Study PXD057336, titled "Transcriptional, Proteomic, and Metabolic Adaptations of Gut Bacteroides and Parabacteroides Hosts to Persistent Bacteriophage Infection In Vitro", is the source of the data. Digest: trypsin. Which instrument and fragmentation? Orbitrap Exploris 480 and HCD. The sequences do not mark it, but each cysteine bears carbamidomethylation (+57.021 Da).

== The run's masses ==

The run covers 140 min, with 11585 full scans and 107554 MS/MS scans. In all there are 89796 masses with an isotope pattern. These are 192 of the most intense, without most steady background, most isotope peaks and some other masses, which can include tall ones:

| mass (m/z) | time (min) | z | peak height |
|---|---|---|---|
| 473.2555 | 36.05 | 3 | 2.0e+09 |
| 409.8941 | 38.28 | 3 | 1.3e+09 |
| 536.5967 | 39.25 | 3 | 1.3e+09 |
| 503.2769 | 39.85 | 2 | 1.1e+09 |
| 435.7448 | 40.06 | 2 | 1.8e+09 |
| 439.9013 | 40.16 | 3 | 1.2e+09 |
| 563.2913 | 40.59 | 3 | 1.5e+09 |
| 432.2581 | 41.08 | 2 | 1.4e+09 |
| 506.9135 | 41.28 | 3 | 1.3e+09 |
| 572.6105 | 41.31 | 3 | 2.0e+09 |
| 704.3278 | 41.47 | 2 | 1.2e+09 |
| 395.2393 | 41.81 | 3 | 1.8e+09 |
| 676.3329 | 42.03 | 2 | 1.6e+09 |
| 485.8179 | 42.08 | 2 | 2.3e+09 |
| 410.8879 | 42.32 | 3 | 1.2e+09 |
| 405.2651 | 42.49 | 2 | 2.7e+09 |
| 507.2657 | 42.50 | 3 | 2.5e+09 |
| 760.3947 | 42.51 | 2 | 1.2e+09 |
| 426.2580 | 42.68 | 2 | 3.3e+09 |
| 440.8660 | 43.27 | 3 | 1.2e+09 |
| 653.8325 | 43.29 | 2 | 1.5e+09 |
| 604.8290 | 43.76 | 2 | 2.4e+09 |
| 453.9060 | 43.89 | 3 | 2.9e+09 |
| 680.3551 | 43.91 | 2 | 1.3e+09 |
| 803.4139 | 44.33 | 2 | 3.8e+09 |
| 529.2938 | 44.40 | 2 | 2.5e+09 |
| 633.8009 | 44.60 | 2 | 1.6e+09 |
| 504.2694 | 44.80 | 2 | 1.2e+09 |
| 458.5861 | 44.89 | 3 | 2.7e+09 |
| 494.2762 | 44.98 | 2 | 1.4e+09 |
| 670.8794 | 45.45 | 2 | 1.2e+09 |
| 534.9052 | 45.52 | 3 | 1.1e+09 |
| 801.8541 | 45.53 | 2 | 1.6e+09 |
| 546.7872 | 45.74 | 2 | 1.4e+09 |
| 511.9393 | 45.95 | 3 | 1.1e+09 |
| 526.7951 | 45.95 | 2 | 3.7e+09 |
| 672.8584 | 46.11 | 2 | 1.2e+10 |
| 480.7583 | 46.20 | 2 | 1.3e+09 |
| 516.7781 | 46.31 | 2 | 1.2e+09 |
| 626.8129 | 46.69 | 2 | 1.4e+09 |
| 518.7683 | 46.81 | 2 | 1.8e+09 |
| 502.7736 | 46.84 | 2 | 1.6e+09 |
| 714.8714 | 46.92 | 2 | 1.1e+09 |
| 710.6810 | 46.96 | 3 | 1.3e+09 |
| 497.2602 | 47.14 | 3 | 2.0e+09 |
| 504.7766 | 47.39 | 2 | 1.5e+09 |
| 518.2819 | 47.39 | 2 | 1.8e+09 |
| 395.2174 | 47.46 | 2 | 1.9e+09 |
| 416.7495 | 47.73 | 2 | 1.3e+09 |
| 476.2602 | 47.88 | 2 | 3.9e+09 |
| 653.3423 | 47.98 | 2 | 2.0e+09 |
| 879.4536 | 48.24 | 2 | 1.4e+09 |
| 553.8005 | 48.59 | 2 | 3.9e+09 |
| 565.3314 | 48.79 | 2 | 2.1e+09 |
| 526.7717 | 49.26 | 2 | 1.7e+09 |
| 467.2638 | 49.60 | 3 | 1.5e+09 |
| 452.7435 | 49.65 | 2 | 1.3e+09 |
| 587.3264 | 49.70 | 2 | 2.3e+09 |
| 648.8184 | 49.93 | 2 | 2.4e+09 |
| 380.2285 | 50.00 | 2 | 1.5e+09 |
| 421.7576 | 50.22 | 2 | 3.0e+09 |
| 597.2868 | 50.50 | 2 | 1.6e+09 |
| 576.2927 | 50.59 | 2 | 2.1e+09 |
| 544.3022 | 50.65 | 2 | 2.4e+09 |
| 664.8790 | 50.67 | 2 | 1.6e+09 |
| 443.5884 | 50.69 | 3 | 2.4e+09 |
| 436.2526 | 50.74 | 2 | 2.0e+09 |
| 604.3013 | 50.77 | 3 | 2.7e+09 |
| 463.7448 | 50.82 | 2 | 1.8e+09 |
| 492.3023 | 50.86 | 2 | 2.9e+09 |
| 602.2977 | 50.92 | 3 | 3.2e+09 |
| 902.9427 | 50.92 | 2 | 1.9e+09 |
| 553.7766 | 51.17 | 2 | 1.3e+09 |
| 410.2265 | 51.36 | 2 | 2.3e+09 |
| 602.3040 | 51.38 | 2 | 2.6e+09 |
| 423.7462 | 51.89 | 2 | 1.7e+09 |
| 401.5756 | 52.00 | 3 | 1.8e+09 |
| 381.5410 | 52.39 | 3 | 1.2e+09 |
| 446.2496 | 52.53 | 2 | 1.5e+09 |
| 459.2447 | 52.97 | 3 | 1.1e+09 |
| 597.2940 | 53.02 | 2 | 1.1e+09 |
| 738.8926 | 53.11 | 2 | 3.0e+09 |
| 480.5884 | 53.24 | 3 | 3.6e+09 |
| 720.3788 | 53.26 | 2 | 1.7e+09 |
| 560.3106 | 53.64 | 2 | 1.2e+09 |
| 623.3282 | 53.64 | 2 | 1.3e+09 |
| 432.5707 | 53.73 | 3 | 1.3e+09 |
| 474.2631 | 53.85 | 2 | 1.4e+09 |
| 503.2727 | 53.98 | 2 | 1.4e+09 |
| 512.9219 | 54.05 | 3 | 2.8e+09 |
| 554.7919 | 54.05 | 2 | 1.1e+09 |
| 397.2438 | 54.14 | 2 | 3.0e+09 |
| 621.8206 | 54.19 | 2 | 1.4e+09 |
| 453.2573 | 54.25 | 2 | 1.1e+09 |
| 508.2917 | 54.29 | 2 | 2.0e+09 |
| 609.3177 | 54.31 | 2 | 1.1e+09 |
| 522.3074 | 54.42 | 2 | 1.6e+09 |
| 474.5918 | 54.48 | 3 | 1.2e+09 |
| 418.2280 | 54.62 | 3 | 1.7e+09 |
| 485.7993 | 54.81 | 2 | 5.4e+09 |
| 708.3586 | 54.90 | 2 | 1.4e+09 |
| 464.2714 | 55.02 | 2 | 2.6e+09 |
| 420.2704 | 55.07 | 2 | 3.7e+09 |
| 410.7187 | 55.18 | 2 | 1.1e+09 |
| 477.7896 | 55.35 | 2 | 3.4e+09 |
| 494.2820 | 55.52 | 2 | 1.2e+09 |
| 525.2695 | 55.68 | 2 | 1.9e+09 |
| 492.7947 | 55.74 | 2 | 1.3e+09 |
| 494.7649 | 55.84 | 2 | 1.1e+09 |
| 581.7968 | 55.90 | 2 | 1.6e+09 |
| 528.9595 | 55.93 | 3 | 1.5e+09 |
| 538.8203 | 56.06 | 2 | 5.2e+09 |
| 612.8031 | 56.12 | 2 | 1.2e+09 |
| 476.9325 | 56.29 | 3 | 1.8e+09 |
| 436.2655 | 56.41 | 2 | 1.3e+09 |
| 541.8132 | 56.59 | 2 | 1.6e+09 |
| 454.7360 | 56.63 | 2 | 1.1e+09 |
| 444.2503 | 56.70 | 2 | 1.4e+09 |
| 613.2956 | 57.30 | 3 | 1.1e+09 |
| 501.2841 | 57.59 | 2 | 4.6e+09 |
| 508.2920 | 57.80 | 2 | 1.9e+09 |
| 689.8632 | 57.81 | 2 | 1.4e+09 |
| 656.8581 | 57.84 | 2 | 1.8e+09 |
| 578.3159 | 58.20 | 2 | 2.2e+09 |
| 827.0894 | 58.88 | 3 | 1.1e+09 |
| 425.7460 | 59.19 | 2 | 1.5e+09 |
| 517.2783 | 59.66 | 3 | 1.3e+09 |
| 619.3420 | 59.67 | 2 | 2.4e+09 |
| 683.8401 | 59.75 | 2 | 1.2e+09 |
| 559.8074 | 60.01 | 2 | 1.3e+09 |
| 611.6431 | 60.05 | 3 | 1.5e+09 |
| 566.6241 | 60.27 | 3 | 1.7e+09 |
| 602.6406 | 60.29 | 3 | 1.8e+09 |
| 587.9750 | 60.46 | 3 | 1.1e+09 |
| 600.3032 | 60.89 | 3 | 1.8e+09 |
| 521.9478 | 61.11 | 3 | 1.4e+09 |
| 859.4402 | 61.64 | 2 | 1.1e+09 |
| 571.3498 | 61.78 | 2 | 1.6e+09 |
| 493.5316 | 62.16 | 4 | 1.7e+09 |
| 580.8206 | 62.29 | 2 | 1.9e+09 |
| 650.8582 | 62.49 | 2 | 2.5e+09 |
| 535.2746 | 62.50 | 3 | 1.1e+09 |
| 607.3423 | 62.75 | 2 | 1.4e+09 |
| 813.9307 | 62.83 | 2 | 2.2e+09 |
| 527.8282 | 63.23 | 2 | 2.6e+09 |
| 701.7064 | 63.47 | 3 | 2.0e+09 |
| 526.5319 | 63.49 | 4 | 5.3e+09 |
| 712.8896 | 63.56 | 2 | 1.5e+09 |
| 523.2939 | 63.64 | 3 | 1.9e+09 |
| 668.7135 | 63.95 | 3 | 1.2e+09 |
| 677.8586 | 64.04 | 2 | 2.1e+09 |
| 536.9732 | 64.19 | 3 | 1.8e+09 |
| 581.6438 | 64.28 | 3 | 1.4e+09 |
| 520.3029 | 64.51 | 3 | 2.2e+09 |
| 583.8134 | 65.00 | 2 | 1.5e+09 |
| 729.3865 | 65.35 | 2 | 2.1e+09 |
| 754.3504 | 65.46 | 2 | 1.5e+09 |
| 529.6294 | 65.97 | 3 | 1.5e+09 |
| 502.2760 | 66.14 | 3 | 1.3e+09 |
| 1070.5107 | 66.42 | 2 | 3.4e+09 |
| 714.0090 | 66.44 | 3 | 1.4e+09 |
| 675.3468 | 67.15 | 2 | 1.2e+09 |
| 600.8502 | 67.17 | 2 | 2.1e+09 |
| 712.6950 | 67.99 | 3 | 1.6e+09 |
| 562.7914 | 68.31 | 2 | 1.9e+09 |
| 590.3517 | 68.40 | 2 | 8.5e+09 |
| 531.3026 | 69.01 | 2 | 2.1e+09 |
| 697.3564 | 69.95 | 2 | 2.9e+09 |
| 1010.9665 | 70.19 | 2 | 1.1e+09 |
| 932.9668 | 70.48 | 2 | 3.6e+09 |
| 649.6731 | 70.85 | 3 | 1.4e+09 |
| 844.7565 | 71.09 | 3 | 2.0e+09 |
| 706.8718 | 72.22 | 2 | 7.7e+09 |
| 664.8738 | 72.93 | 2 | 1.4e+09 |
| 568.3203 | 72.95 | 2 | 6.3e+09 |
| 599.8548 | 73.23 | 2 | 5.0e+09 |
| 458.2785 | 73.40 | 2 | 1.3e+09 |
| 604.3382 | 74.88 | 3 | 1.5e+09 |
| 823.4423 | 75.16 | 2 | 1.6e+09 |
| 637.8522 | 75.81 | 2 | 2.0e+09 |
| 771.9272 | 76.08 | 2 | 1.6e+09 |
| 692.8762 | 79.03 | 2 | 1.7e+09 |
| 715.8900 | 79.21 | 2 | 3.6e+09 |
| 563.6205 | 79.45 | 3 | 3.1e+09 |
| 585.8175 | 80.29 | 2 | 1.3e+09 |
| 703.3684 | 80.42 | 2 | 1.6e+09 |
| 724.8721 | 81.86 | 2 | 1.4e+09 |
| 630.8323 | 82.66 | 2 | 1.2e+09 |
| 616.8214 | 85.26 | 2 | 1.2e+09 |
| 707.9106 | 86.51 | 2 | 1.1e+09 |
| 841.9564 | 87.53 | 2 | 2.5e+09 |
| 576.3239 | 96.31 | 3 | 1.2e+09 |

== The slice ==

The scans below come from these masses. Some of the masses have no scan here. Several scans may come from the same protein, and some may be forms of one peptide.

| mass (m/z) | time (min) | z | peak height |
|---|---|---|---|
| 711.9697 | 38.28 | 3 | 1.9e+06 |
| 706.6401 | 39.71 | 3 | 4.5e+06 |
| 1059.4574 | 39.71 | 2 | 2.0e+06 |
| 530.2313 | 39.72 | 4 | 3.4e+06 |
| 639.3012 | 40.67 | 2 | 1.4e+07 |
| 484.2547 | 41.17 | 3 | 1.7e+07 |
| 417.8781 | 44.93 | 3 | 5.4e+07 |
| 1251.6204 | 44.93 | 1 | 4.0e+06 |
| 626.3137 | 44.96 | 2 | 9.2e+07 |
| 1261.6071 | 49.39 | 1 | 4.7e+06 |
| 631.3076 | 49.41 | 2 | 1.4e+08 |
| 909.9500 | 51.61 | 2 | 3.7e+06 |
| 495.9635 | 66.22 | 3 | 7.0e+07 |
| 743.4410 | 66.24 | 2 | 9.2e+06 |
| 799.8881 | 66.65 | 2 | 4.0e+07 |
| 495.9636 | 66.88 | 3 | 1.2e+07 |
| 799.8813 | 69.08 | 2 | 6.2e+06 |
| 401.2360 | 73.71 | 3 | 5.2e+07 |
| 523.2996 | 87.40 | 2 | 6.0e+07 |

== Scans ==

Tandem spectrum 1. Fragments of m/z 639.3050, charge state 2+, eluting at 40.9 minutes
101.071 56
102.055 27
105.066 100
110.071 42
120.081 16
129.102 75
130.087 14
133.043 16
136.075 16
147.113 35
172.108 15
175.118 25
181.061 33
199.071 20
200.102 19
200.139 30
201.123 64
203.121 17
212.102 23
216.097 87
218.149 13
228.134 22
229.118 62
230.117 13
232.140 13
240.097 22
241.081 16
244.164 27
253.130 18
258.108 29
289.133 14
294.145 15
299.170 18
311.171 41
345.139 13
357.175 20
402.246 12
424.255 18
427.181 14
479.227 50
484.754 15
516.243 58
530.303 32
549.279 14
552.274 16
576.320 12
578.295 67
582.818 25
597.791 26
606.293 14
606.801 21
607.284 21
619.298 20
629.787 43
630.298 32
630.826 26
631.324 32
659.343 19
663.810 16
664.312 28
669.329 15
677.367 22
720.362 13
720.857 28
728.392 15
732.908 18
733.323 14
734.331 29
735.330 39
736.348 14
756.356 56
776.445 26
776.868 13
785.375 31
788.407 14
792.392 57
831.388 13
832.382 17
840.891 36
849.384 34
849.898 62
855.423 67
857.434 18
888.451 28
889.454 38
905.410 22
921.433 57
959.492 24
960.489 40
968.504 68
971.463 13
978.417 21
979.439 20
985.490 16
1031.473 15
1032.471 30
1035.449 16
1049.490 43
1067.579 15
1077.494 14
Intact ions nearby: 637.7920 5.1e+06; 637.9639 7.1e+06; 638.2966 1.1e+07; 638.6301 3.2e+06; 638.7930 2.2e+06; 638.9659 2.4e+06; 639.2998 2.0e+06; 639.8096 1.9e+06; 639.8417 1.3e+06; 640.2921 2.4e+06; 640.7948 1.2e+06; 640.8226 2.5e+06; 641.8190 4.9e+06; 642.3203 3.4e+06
Fragment annotation: 147.113 y1, 218.149 y2, 479.227 y4, 578.295 y5, 677.367 y6, 792.392 y7, 921.433 y8, 1049.490 y9, 229.118 b2, 357.175 b3, 129.102 y1-H2O, 130.087 y1-NH3, 200.139 y2-H2O, 728.392 y7-CH4SO, 857.434 y8-CH4SO, 985.490 y9-CH4SO, 1031.473 y9-H2O, 1032.471 y9-NH3, 516.243 y9-H2O^2, 201.123 a2, 630.298 parent-H2O^2, 101.071 imm Q, 102.055 imm E
Peptide call: VEQEDVVNM(ox)AK (confident, 99%)
Looks chimeric with: SQEEIDNHATQEGAGIGR [z=3] - 175.118 y1, 216.097 b2, 232.140 y2, 345.139 b3, 402.246 y4, 530.303 y6, 659.343 y7, 888.451 y9, 959.492 y10

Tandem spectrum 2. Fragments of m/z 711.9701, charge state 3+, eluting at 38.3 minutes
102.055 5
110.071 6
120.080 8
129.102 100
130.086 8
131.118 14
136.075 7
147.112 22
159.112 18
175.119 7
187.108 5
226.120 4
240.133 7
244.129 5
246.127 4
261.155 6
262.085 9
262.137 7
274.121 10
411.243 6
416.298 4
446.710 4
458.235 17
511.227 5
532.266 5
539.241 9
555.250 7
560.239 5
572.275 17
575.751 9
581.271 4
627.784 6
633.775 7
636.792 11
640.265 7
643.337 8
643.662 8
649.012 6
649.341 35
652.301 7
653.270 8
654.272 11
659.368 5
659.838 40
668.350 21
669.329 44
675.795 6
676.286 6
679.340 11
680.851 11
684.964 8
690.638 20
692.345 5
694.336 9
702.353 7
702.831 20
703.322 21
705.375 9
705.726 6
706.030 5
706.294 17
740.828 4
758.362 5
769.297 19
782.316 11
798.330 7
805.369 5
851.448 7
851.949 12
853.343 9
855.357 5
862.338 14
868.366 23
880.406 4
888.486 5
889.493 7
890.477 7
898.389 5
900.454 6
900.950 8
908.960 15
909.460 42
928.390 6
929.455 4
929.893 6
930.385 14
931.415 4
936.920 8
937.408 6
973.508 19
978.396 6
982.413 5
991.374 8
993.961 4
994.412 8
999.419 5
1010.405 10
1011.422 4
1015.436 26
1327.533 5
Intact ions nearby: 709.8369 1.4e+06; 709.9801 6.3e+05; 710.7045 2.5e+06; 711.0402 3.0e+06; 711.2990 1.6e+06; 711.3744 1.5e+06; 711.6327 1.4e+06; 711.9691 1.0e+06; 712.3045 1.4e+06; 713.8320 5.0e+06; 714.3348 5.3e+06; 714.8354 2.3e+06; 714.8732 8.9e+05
Fragment annotation: 147.112 y1, 262.137 y2, 539.241 y4, 654.272 y5, 769.297 y6, 868.366 y7, 1015.436 y8, 572.275 y9^2, 636.792 y10^2, 758.362 y12^2, 936.920 y15^2, 262.085 b2, 862.338 b7, 991.374 b8, 560.239 b9^2, 633.775 b10^2, 740.828 b12^2, 798.330 b13^2, 855.357 b14^2, 994.412 b16^2, 129.102 y1-H2O, 130.086 y1-NH3, 244.129 y2-H2O, 627.784 y10-H2O^2, 928.390 b15-NH3^2, 690.638 parent-CH4SO^3, 706.294 parent-NH3^3, 102.055 imm E, 120.080 imm F, 136.075 imm Y
Peptide call: M(ox)NNQDKDEKFVDDNYDK (confident, 99%)

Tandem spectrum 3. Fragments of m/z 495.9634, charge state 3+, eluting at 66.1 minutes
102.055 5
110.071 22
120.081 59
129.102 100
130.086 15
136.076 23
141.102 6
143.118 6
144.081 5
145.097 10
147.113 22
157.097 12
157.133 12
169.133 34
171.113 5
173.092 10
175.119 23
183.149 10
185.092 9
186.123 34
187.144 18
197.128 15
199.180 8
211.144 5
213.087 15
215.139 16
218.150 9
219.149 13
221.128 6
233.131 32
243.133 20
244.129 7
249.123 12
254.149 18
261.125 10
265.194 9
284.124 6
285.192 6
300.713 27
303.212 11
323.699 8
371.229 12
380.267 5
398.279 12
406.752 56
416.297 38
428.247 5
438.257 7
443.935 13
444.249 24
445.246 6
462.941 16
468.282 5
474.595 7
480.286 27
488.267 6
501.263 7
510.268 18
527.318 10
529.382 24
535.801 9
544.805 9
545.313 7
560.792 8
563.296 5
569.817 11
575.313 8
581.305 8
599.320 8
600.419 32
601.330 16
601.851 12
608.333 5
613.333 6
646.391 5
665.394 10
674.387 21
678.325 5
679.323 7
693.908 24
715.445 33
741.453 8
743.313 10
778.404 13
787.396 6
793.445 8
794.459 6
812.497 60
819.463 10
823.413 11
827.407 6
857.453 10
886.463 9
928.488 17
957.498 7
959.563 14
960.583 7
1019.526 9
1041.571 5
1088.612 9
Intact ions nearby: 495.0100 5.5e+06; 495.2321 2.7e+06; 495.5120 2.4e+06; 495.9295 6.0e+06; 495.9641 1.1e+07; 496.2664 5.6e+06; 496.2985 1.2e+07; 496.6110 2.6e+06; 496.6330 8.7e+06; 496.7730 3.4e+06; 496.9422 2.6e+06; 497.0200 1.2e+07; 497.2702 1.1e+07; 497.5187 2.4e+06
Fragment annotation: 175.119 y1, 303.212 y2, 416.297 y3, 529.382 y4, 265.194 y4^2, 600.419 y5, 300.713 y5^2, 715.445 y6, 812.497 y7, 406.752 y7^2, 959.563 y8, 480.286 y8^2, 1088.612 y9, 544.805 y9^2, 665.394 y11^2, 443.935 y11^3, 693.908 y12^2, 462.941 y12^3, 157.097 b2, 285.192 b3, 398.279 b4, 527.318 b5, 674.387 b6, 886.463 b8, 957.498 b9, 535.801 b10^2, 380.267 b4-H2O, 129.102 a2, 646.391 a6, 185.092 PD-CO internal, 186.123 GK internal, 213.087 PD internal, 215.139 LE-CO internal, 243.133 LE internal, 284.124 PDA internal, 371.229 KLE internal, 428.247 GKLE internal, 102.055 imm E, 120.081 imm F
Peptide call: VGKLEFPDALLKR (confident, 99%)
Looks chimeric with: M(ox)ISPLAYIHPEAK [z=3] - 147.113 y1, 218.150 y2, 261.125 b2, 581.305 y5, 857.453 y7, 928.488 y8, 1041.571 y9

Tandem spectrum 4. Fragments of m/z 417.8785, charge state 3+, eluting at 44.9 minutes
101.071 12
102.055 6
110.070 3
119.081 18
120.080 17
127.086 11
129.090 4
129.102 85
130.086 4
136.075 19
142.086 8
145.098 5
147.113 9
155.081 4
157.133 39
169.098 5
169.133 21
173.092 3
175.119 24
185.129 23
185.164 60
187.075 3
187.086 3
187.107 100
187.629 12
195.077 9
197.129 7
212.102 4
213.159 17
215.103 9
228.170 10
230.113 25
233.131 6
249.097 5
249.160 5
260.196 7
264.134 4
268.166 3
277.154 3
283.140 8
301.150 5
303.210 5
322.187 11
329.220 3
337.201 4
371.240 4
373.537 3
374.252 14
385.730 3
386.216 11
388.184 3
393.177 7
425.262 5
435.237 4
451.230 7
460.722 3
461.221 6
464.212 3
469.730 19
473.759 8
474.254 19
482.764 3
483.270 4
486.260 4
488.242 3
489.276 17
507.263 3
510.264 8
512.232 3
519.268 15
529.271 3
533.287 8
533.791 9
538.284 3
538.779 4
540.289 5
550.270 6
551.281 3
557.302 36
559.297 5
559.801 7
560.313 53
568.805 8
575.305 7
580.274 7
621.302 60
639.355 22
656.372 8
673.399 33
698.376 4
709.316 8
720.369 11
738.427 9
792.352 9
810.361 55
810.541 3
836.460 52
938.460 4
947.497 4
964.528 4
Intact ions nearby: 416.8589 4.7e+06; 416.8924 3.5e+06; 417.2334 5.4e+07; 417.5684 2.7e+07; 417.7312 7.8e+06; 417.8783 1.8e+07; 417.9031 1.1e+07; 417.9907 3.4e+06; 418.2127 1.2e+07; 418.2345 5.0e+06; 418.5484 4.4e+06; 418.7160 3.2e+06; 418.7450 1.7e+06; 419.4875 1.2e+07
Fragment annotation: 175.119 y1, 322.187 y2, 451.230 y3, 580.274 y4, 709.316 y5, 810.361 y6, 938.460 y7, 469.730 y7^2, 519.268 y8^2, 568.805 y9^2, 215.103 b2, 792.352 y6-H2O, 460.722 y7-H2O^2, 461.221 y7-NH3^2, 510.264 y8-H2O^2, 559.801 y9-H2O^2, 187.107 a2, 329.220 VKT internal, 102.055 imm E, 120.080 imm F
Peptide call: DVVKTEEEFR (confident, 99%)
Looks chimeric with: LVADM(ox)IR [z=2] - 213.159 b2, 435.237 y3, 550.270 y4, 621.302 y5, 720.369 y6

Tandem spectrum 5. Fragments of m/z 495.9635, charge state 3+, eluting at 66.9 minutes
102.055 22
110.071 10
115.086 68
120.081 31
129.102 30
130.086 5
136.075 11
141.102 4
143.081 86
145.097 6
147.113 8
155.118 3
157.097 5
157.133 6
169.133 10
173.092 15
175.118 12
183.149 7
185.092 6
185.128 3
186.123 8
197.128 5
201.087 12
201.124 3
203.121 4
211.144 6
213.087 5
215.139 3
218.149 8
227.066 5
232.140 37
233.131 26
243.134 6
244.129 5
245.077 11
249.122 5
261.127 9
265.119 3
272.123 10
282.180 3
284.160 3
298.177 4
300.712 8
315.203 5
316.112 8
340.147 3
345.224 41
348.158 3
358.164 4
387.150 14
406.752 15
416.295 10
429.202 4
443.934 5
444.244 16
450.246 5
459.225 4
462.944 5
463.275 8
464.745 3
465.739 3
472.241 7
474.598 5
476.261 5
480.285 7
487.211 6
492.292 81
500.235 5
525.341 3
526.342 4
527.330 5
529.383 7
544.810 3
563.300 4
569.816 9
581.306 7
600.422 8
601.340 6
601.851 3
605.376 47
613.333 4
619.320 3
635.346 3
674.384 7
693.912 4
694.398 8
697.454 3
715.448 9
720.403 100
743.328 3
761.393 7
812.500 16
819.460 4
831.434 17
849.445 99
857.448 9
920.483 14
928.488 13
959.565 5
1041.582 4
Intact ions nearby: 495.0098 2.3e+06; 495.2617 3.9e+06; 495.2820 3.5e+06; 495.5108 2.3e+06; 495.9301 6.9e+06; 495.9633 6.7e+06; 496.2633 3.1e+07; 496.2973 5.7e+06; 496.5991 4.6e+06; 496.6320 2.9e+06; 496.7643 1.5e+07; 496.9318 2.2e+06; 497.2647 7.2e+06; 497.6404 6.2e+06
Same precursor as scan 3. Shared peaks include scan 3's y7, y7^2, y8, y8^2, y9^2, y11^3, y12^2 and y12^3.
Fragment annotation: 175.118 y1, 416.295 y3, 529.383 y4, 600.422 y5, 300.712 y5^2, 715.448 y6, 812.500 y7, 406.752 y7^2, 959.565 y8, 480.285 y8^2, 544.810 y9^2, 601.340 y10^2, 443.934 y11^3, 693.912 y12^2, 462.944 y12^3, 157.097 b2, 674.384 b6, 129.102 a2, 102.055 imm E, 120.081 imm F, 463.275 y12^3 isotope
Peptide call: VGKLEFPDALLKR (probable, 90%)
Looks chimeric with: AAEDLFIGR [z=2] - 143.081 b2, 232.140 y2, 272.123 b3, 345.224 y3, 387.150 b4, 492.292 y4, 500.235 b5, 605.376 y5, 720.403 y6, 849.445 y7, 920.483 y8

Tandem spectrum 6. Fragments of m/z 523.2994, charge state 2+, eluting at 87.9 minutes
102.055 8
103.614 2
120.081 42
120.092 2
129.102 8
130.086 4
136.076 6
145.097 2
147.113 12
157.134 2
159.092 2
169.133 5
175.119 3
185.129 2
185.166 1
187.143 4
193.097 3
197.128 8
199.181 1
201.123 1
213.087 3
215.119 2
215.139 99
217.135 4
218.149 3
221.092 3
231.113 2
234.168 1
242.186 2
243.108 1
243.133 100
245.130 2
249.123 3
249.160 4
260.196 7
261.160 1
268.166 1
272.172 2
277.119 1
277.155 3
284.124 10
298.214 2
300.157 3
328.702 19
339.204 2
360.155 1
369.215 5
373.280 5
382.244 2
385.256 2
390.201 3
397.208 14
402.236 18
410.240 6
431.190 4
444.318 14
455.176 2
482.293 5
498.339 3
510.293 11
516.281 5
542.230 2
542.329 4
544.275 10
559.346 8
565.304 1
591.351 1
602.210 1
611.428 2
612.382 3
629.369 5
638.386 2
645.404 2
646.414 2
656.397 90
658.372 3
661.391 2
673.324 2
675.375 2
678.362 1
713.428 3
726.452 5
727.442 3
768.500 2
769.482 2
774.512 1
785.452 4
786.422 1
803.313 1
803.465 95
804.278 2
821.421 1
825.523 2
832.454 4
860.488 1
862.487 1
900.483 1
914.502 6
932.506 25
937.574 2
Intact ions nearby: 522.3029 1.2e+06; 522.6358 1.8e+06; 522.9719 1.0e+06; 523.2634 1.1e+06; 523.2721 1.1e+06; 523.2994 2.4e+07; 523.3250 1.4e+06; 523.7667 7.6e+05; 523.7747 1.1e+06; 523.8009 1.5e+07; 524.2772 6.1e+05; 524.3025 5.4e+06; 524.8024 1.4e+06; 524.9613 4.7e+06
Fragment annotation: 147.113 y1, 260.196 y2, 373.280 y3, 444.318 y4, 559.346 y5, 656.397 y6, 328.702 y6^2, 803.465 y7, 402.236 y7^2, 932.506 y8, 243.133 b2, 390.201 b3, 673.324 b6, 129.102 y1-H2O, 130.086 y1-NH3, 242.186 y2-H2O, 638.386 y6-H2O, 785.452 y7-H2O, 914.502 y8-H2O, 215.139 a2, 157.134 AL-CO internal, 185.129 AL internal, 213.087 PD internal, 217.135 FP-CO internal, 245.130 FP internal, 249.123 EF-CO internal, 277.119 EF internal, 284.124 PDA internal, 298.214 ALL internal, 300.157 DAL internal, 360.155 FPD internal, 397.208 PDAL internal, 431.190 FPDA internal, 510.293 PDALL internal, 102.055 imm E, 120.081 imm F
Peptide call: LEFPDALLK (confident, 99%)

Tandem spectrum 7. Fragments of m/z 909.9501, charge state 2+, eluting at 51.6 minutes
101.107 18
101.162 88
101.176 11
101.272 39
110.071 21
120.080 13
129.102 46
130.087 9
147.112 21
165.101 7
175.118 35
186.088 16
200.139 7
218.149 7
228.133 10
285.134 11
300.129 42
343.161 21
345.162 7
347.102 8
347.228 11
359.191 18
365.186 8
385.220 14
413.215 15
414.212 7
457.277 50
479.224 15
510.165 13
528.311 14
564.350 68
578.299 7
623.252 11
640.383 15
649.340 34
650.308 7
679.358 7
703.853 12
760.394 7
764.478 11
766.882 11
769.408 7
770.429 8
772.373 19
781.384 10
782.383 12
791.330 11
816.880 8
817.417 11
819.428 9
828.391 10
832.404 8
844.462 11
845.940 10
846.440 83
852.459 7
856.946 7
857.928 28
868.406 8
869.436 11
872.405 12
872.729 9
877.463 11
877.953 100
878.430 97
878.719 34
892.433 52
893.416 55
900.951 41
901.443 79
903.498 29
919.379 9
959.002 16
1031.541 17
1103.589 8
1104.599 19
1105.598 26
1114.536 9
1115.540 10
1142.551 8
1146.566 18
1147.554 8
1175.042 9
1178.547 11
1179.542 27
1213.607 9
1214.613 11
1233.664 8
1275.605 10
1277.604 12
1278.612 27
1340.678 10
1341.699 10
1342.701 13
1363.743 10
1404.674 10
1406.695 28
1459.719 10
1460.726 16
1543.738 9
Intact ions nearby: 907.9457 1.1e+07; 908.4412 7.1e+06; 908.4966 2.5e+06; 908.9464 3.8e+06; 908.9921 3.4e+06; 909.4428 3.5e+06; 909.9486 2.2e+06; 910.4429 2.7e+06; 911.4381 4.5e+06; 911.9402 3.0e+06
Against scan 1, this peptide measures about 541.29 Da heavier. Shared peaks include scan 1's y1, y2, y4 and y5.
Fragment annotation: 147.112 y1, 218.149 y2, 365.186 y3, 479.224 y4, 578.299 y5, 1178.547 y10, 1277.604 y11, 817.417 y14^2, 186.088 b2, 1142.551 b10, 1340.678 b12, 129.102 y1-H2O, 130.087 y1-NH3, 200.139 y2-H2O, 1213.607 y11-CH4SO, 1341.699 y12-CH4SO, 828.391 b15-NH3^2, 1114.536 a10, 877.953 parent-CH4SO^2, 900.951 parent-H2O^2, 901.443 parent-NH3^2, 101.107 imm K, 1115.540 a10 isotope, 1214.613 y11-CH4SO isotope, 1342.701 y12-CH4SO isotope
Peptide call: ANDIKVEQEDVVNM(ox)AK (probable, 90%)

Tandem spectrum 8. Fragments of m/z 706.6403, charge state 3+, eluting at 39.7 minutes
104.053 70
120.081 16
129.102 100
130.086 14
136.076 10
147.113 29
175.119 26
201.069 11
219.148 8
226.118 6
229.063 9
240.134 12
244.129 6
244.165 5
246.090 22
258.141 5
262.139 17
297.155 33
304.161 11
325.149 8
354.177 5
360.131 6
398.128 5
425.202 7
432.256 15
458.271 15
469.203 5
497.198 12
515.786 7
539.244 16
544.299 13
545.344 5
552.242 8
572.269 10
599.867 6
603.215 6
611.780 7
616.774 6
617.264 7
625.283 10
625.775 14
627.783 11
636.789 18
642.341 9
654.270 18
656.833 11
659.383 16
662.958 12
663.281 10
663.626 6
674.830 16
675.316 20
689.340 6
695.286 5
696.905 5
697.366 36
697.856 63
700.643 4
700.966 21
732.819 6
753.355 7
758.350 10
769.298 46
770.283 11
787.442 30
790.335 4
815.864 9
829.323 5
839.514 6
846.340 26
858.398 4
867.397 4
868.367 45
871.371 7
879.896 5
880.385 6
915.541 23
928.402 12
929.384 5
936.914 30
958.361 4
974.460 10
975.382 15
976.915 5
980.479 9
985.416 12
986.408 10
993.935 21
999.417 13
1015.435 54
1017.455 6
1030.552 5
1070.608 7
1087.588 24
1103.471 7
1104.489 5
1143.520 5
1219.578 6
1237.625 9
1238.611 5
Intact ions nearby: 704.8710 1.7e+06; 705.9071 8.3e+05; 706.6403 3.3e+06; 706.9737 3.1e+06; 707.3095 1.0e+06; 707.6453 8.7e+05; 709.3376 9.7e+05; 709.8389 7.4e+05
Relative to scan 2, the neutral mass is about 15.99 Da lighter. Recurring here: that scan's y5, y6, y7, y8, y9^2, y10^2, y12^2 and y15^2. Shifted by that mass, divided by the ion's charge: scan 2's b2 to 246.090, b7 to 846.340, b8 to 975.382, b9^2 to 552.242, b10^2 to 625.775.
Fragment annotation: 147.113 y1, 262.139 y2, 425.202 y3, 539.244 y4, 654.270 y5, 769.298 y6, 868.367 y7, 1015.435 y8, 1143.520 y9, 572.269 y9^2, 636.789 y10^2, 758.350 y12^2, 815.864 y13^2, 879.896 y14^2, 936.914 y15^2, 993.935 y16^2, 662.958 y16^3, 246.090 b2, 360.131 b3, 603.215 b5, 846.340 b7, 975.382 b8, 1103.471 b9, 552.242 b9^2, 625.775 b10^2, 675.316 b11^2, 732.819 b12^2, 790.335 b13^2, 986.408 b16^2, 129.102 y1-H2O, 130.086 y1-NH3, 244.129 y2-H2O, 627.783 y10-H2O^2, 928.402 y15-NH3^2, 985.416 y16-NH3^2, 229.063 b2-NH3, 958.361 b8-NH3, 616.774 b10-H2O^2, 617.264 b10-NH3^2, 700.966 parent-NH3^3, 104.053 imm M, 120.081 imm F, 136.076 imm Y
Peptide call: MNNQDKDEKFVDDNYDK (confident, 99%)

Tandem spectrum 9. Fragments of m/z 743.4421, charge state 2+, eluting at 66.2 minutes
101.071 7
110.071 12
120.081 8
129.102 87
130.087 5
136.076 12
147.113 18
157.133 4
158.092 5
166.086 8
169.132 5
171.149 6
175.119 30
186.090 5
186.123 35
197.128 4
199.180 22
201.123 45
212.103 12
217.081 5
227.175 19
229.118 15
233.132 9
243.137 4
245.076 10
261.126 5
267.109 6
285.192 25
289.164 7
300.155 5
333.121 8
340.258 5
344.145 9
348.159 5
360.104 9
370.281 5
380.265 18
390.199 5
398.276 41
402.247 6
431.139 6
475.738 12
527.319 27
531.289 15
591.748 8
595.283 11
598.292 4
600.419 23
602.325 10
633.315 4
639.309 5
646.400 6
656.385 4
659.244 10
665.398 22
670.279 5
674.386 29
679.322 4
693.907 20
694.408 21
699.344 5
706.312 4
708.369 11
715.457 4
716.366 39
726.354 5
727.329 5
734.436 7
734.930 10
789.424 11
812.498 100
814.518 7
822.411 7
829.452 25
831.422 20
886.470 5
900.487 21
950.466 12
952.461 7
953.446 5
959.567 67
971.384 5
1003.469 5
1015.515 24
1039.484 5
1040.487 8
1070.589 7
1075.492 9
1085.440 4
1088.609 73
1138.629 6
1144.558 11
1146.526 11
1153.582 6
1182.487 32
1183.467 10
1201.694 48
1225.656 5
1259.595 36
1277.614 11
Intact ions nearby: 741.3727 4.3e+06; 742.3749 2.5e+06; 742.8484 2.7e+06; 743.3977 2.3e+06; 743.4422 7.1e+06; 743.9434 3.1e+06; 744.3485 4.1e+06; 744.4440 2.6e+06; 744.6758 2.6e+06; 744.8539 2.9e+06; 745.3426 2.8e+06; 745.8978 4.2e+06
The same neutral mass as scan 5, at another charge. Recurring here: scan 5's b6, y1, y5, y7, y8 and y12^2.
Fragment annotation: 175.119 y1, 600.419 y5, 812.498 y7, 959.567 y8, 1088.609 y9, 1201.694 y10, 665.398 y11^2, 693.907 y12^2, 285.192 b3, 398.276 b4, 527.319 b5, 674.386 b6, 886.470 b8, 1070.589 b10, 656.385 b12^2, 158.092 y1-NH3, 380.265 b4-H2O, 129.102 a2, 370.281 a4, 734.436 parent-H2O^2, 734.930 parent-NH3^2, 186.123 GK internal, 199.180 LL-CO internal, 227.175 LL internal, 300.155 DAL internal, 390.199 LEF internal, 120.081 imm F, 694.408 y12^2 isotope
Peptide call: VGKLEFPDALLKR (confident, 99%)
Looks chimeric with: HLESQLNQVPNWDYCAEK [z=3] - 147.113 y1, 595.283 b5, 708.369 b6, 822.411 b7, 950.466 b8, 1085.440 y8, 1182.487 y9

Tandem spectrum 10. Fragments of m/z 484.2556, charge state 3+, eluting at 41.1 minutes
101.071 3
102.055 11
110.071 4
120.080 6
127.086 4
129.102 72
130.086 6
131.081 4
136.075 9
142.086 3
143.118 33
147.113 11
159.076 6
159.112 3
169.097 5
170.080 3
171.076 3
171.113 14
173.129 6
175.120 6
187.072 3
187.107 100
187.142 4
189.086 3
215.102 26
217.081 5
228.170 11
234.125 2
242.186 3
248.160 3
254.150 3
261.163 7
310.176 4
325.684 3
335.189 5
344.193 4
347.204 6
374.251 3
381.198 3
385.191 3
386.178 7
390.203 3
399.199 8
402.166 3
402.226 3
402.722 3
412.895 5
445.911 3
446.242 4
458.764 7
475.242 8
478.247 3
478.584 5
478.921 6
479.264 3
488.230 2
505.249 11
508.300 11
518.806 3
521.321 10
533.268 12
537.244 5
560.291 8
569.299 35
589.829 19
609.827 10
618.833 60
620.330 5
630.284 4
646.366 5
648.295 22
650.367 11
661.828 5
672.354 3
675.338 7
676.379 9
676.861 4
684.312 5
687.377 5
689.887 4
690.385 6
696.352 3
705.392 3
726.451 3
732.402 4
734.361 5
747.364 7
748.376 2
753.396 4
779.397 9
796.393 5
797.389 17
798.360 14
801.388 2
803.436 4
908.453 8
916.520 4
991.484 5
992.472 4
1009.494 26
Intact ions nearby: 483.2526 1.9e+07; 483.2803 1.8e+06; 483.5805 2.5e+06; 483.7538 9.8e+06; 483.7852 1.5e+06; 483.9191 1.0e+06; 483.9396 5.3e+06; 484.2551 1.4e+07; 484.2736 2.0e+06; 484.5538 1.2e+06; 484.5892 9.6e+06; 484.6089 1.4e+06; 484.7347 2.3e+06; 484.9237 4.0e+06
Relative to scan 4, this peptide measures about 199.13 Da heavier. Shared peaks include scan 4's b2. Shifted by that mass: scan 4's y1 to 374.251 (y3 here), y2 to 521.321 (y4 here), y3 to 650.367 (y5 here), y4 to 779.397 (y6 here), y5 to 908.453 (y7 here).
Fragment annotation: 147.113 y1, 374.251 y3, 521.321 y4, 261.163 y4^2, 650.367 y5, 325.684 y5^2, 779.397 y6, 390.203 y6^2, 908.453 y7, 1009.494 y8, 505.249 y8^2, 569.299 y9^2, 618.833 y10^2, 445.911 y11^3, 215.102 b2, 672.354 b6, 801.388 b7, 129.102 y1-H2O, 130.086 y1-NH3, 381.198 y6-H2O^2, 991.484 y8-H2O, 992.472 y8-NH3, 560.291 y9-H2O^2, 609.827 y10-H2O^2, 187.107 a2, 478.247 parent-H2O^3, 478.584 parent-NH3^3, 228.170 VK internal, 102.055 imm E, 120.080 imm F, 446.242 y11^3 isotope, 478.921 parent-NH3^3 isotope
Peptide call: DVVKTEEEFRAK (confident, 99%)

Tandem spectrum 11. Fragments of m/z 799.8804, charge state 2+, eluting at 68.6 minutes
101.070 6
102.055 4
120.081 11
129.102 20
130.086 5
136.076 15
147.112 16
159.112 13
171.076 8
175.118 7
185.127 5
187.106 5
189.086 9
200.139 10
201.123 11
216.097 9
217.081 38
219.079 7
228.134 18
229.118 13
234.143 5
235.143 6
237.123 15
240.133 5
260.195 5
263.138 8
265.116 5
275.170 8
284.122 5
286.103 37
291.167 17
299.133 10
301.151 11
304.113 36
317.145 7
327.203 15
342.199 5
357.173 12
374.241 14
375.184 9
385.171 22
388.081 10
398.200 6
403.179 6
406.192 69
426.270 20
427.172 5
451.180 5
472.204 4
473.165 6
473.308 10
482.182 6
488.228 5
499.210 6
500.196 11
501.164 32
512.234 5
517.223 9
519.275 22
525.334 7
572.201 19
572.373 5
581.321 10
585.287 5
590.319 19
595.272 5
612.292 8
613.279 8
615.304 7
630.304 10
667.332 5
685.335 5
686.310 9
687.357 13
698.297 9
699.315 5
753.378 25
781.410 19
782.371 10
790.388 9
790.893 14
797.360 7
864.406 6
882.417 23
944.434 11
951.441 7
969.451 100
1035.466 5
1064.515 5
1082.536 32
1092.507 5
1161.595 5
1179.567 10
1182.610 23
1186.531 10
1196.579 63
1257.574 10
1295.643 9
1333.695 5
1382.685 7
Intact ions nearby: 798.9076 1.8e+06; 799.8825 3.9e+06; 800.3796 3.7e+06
Fragment annotation: 147.112 y1, 512.234 y4, 698.297 y6, 797.360 y7, 944.434 y8, 1186.531 y10, 1257.574 y11, 229.118 b2, 342.199 b3, 129.102 y1-H2O, 130.086 y1-NH3, 102.055 a1, 201.123 a2, 101.070 imm Q, 120.081 imm F, 136.076 imm Y
Peptide call: EVIANQFVADSDYK (probable, 90%)

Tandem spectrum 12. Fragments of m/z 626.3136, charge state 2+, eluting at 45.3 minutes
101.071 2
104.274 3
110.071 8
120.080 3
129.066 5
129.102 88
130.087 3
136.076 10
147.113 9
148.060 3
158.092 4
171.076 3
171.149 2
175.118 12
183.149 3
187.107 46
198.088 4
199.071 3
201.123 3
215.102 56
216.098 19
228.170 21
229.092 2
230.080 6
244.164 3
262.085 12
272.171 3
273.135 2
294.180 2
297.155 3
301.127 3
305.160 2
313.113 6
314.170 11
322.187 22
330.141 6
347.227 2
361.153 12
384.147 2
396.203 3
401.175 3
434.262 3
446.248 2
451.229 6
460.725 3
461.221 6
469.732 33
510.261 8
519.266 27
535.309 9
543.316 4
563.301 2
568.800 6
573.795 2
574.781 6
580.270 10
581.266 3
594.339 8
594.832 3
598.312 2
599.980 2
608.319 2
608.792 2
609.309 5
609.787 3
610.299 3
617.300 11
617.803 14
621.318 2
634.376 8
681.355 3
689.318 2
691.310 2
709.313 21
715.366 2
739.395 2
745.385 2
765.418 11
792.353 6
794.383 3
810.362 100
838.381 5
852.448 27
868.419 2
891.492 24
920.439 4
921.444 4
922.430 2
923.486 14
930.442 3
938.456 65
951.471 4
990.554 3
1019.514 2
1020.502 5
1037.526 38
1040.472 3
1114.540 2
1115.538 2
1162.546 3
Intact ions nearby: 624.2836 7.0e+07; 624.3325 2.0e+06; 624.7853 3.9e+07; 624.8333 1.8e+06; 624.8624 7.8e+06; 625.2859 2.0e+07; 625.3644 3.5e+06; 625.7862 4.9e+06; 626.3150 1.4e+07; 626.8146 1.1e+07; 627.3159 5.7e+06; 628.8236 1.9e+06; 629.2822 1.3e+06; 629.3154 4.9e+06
The same neutral mass as scan 4, at another charge and at about the same time. The peaks in common include scan 4's y3, y4, y5, y6, y7, y7^2, y8^2 and y9^2.
Fragment annotation: 175.118 y1, 322.187 y2, 451.229 y3, 580.270 y4, 709.313 y5, 810.362 y6, 938.456 y7, 469.732 y7^2, 1037.526 y8, 519.266 y8^2, 568.800 y9^2, 215.102 b2, 314.170 b3, 543.316 b5, 930.442 b8, 158.092 y1-NH3, 305.160 y2-NH3, 691.310 y5-H2O, 792.353 y6-H2O, 920.439 y7-H2O, 460.725 y7-H2O^2, 461.221 y7-NH3^2, 1019.514 y8-H2O, 1020.502 y8-NH3, 510.261 y8-H2O^2, 187.107 a2, 617.803 parent-NH3^2, 228.170 VK internal, 120.080 imm F, 921.444 y7-H2O isotope
Peptide call: DVVKTEEEFR (confident, 99%)
Looks chimeric with: TNNASMVTSSLK [z=2] - 147.113 y1, 216.098 b2, 330.141 b3, 347.227 y3, 401.175 b4, 434.262 y4, 535.309 y5, 634.376 y6, 765.418 y7, 852.448 y8, 923.486 y9

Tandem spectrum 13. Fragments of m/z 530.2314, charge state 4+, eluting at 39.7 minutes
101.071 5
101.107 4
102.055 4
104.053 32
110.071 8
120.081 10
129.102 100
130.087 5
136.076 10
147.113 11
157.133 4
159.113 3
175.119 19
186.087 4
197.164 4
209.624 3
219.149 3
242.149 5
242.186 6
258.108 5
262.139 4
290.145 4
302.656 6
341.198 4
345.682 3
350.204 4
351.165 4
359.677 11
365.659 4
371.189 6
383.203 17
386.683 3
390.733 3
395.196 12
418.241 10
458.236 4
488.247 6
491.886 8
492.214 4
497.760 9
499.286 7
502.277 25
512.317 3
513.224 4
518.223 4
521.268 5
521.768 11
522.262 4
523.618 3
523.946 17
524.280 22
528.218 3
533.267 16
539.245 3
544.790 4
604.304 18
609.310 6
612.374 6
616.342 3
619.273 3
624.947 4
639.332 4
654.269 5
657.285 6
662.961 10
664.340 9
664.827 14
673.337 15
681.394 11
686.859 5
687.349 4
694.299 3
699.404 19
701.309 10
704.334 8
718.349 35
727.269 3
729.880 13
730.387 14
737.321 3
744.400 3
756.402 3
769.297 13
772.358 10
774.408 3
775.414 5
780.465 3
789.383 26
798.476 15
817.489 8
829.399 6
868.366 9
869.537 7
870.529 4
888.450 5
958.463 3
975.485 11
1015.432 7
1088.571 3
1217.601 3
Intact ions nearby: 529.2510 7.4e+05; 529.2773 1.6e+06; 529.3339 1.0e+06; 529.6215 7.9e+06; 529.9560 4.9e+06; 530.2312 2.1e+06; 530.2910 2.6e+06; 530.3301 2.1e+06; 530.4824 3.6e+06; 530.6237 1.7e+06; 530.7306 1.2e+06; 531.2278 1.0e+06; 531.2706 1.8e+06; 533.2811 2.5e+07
The same neutral mass as scan 8, in a different charge state and at about the same time. The peaks in common include scan 8's y1, y2, y4, y5, y6, y7, y8 and y16^3.
Fragment annotation: 147.113 y1, 262.139 y2, 539.245 y4, 654.269 y5, 769.297 y6, 868.366 y7, 1015.432 y8, 694.299 y11^2, 624.947 y15^3, 662.961 y16^3, 129.102 y1-H2O, 130.087 y1-NH3, 101.071 imm Q, 101.107 imm K, 102.055 imm E, 104.053 imm M, 120.081 imm F, 136.076 imm Y
Peptide call: MNNQDKDEKFVDDNYDK (probable, 90%)
Looks chimeric with: KLQEISVANADKDR [z=3] - 175.119 y1, 242.186 b2, 290.145 y2, 418.241 y3, 499.286 b4, 533.267 y4, 604.304 y5, 612.374 b5, 699.404 b6, 718.349 y6, 789.383 y7, 888.450 y8, 975.485 y9, 1088.571 y10, 1217.601 y11

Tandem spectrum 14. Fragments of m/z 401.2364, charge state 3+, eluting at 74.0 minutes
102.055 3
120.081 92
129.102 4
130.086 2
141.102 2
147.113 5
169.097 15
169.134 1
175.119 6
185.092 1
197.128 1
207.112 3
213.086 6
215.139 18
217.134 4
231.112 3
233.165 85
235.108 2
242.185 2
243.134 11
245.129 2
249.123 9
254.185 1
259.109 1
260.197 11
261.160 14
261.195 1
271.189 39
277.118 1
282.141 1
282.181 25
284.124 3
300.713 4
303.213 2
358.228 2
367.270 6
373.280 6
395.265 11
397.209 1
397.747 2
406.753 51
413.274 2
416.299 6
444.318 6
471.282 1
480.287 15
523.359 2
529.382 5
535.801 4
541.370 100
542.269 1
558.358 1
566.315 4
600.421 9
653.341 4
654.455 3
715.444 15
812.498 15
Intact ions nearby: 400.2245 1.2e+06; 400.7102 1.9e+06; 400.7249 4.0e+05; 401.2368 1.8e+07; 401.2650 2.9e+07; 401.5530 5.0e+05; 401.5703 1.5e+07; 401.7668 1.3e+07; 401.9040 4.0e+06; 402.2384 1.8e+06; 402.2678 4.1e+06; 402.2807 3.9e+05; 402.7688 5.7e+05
Relative to scan 6, this peptide measures about 156.10 Da heavier. Shared peaks include that scan's b2. Shifted by that mass: scan 6's y1 to 303.213 (y2 here), y2 to 416.299 (y3 here), y3 to 529.382 (y4 here), y4 to 600.421 (y5 here), y5 to 715.444 (y6 here).
Fragment annotation: 175.119 y1, 303.213 y2, 416.299 y3, 529.382 y4, 600.421 y5, 300.713 y5^2, 715.444 y6, 358.228 y6^2, 812.498 y7, 406.753 y7^2, 480.287 y8^2, 243.134 b2, 397.747 y7-H2O^2, 471.282 y8-H2O^2, 535.801 y9-H2O^2, 215.139 a2, 284.124 PDA internal, 397.209 PDAL internal, 102.055 imm E, 120.081 imm F
Peptide call: LEFPDALLKR (confident, 99%)

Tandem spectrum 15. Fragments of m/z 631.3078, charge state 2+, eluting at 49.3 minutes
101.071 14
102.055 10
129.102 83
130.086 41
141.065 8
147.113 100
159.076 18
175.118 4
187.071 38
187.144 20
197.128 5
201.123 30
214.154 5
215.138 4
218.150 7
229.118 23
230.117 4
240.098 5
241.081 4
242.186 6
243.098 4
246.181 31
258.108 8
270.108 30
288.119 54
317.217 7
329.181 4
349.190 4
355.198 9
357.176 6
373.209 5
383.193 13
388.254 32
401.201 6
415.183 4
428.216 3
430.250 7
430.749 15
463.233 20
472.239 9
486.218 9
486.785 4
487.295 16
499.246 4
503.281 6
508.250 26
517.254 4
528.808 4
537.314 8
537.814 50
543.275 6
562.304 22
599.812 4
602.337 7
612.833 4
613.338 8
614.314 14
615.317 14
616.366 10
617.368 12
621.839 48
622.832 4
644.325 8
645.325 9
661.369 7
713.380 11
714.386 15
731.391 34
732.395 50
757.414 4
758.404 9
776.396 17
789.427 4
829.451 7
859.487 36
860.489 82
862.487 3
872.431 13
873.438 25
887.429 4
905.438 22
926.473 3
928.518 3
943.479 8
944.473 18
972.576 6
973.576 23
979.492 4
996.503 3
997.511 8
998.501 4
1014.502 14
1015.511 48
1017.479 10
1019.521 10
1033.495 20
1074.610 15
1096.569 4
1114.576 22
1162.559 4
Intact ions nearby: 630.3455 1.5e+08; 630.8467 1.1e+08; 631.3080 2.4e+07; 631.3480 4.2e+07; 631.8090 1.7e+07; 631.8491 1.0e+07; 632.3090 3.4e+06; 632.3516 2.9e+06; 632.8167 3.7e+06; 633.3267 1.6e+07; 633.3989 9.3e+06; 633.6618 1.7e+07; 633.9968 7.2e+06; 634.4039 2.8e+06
Compared with scan 1, this peptide measures about 15.99 Da lighter. Shared peaks include scan 1's b2, b3, y1 and y2. Shifted by that mass: that scan's y4 to 463.233, y5 to 562.304, y6 to 661.369, y7 to 776.396, y8 to 905.438.
Fragment annotation: 147.113 y1, 218.150 y2, 349.190 y3, 463.233 y4, 562.304 y5, 661.369 y6, 776.396 y7, 905.438 y8, 1033.495 y9, 517.254 y9^2, 229.118 b2, 357.176 b3, 486.218 b4, 129.102 y1-H2O, 130.086 y1-NH3, 887.429 y8-H2O, 508.250 y9-H2O^2, 201.123 a2, 329.181 a3, 428.216 DVVN internal, 101.071 imm Q, 102.055 imm E
Peptide call: VEQEDVVNMAK (confident, 99%)
Looks chimeric with: GETIKDLDAAVK [z=2] - 187.071 b2, 246.181 y2, 288.119 b3, 317.217 y3, 388.254 y4, 401.201 b4, 503.281 y5, 616.366 y6, 644.325 b6, 731.391 y7, 859.487 y8, 872.431 b8, 972.576 y9, 1014.502 b10

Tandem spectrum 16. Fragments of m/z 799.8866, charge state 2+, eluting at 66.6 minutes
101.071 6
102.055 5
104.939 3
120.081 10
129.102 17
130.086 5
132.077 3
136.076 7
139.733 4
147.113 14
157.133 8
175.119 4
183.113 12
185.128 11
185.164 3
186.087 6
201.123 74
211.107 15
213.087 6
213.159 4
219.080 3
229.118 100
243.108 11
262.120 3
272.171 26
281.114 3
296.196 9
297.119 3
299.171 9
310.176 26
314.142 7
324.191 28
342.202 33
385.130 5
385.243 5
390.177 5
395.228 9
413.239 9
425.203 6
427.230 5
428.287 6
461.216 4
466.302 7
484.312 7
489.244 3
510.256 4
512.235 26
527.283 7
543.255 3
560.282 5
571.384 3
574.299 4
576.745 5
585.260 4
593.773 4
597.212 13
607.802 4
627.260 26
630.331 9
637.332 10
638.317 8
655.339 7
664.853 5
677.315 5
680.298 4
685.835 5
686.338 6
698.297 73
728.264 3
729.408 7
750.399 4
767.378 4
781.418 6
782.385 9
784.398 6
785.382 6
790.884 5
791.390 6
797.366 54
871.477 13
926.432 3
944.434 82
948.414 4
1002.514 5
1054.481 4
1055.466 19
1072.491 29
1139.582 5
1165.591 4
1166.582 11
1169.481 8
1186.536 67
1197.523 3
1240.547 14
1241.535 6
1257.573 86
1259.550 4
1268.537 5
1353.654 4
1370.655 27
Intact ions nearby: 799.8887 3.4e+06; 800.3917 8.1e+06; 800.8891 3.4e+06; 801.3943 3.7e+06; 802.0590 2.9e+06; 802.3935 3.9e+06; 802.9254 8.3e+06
Same precursor as scan 11, but 2 min earlier. Shared peaks include scan 11's b3, y1, y4, y6, y7, y8, y10 and y11.
Fragment annotation: 147.113 y1, 310.176 y2, 425.203 y3, 512.235 y4, 627.260 y5, 698.297 y6, 797.366 y7, 944.434 y8, 1072.491 y9, 1186.536 y10, 593.773 y10^2, 1257.573 y11, 1370.655 y12, 685.835 y12^2, 229.118 b2, 342.202 b3, 413.239 b4, 527.283 b5, 655.339 b6, 129.102 y1-H2O, 130.086 y1-NH3, 390.177 y7-H2O^2, 926.432 y8-H2O, 1054.481 y9-H2O, 1055.466 y9-NH3, 585.260 y10-NH3^2, 1240.547 y11-NH3, 677.315 y12-NH3^2, 211.107 b2-H2O, 324.191 b3-H2O, 395.228 b4-H2O, 510.256 b5-NH3, 637.332 b6-H2O, 638.317 b6-NH3, 784.398 b7-H2O, 785.382 b7-NH3, 102.055 a1, 201.123 a2, 385.243 a4, 790.884 parent-H2O^2, 157.133 IA-CO internal, 185.128 IA internal, 185.164 VI-CO internal, 186.087 AN internal, 213.159 VI internal, 243.108 NQ internal, 299.171 IAN internal, 427.230 IANQ internal, 461.216 ANQF internal, 489.244 NQFV internal, 101.071 imm Q, 120.081 imm F, 136.076 imm Y, 686.338 y12^2 isotope, 791.390 parent-H2O^2 isotope
Peptide call: EVIANQFVADSDYK (confident, 99%)

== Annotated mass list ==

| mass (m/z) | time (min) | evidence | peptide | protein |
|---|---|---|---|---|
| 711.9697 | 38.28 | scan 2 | M(ox)NNQDKDEKFVDDNYDK | tig |
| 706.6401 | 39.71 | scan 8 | MNNQDKDEKFVDDNYDK | tig |
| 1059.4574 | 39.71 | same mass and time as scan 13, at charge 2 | MNNQDKDEKFVDDNYDK | tig |
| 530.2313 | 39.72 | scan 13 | MNNQDKDEKFVDDNYDK | tig |
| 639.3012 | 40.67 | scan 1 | VEQEDVVNM(ox)AK | tig |
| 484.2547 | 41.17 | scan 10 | DVVKTEEEFRAK | tig |
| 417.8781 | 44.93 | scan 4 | DVVKTEEEFR | tig |
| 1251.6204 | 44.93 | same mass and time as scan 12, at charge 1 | DVVKTEEEFR | tig |
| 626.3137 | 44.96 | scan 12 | DVVKTEEEFR | tig |
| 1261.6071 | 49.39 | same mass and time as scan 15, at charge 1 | VEQEDVVNMAK | tig |
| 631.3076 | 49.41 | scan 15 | VEQEDVVNMAK | tig |
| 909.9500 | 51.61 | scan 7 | ANDIKVEQEDVVNM(ox)AK | tig |
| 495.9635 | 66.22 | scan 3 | VGKLEFPDALLKR | tig |
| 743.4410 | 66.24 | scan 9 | VGKLEFPDALLKR | tig |
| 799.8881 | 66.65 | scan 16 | EVIANQFVADSDYK | tig |
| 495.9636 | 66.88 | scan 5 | VGKLEFPDALLKR | tig |
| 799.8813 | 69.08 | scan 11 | EVIANQFVADSDYK | tig |
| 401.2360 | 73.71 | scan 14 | LEFPDALLKR | tig |
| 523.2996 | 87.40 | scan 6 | LEFPDALLK | tig |

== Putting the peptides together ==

- Scans 1, 2, 3, 4, 5, 6, 7, 8, 9, 10, 11, 12, 13, 14, 15 and 16: 9 peptides of Trigger factor (tig, A0A414ZV32, Bacteroides intestinalis). These scans cover residues 276-287, 290-303, 316-328, 332-348 and 365-380 of its 451 residues.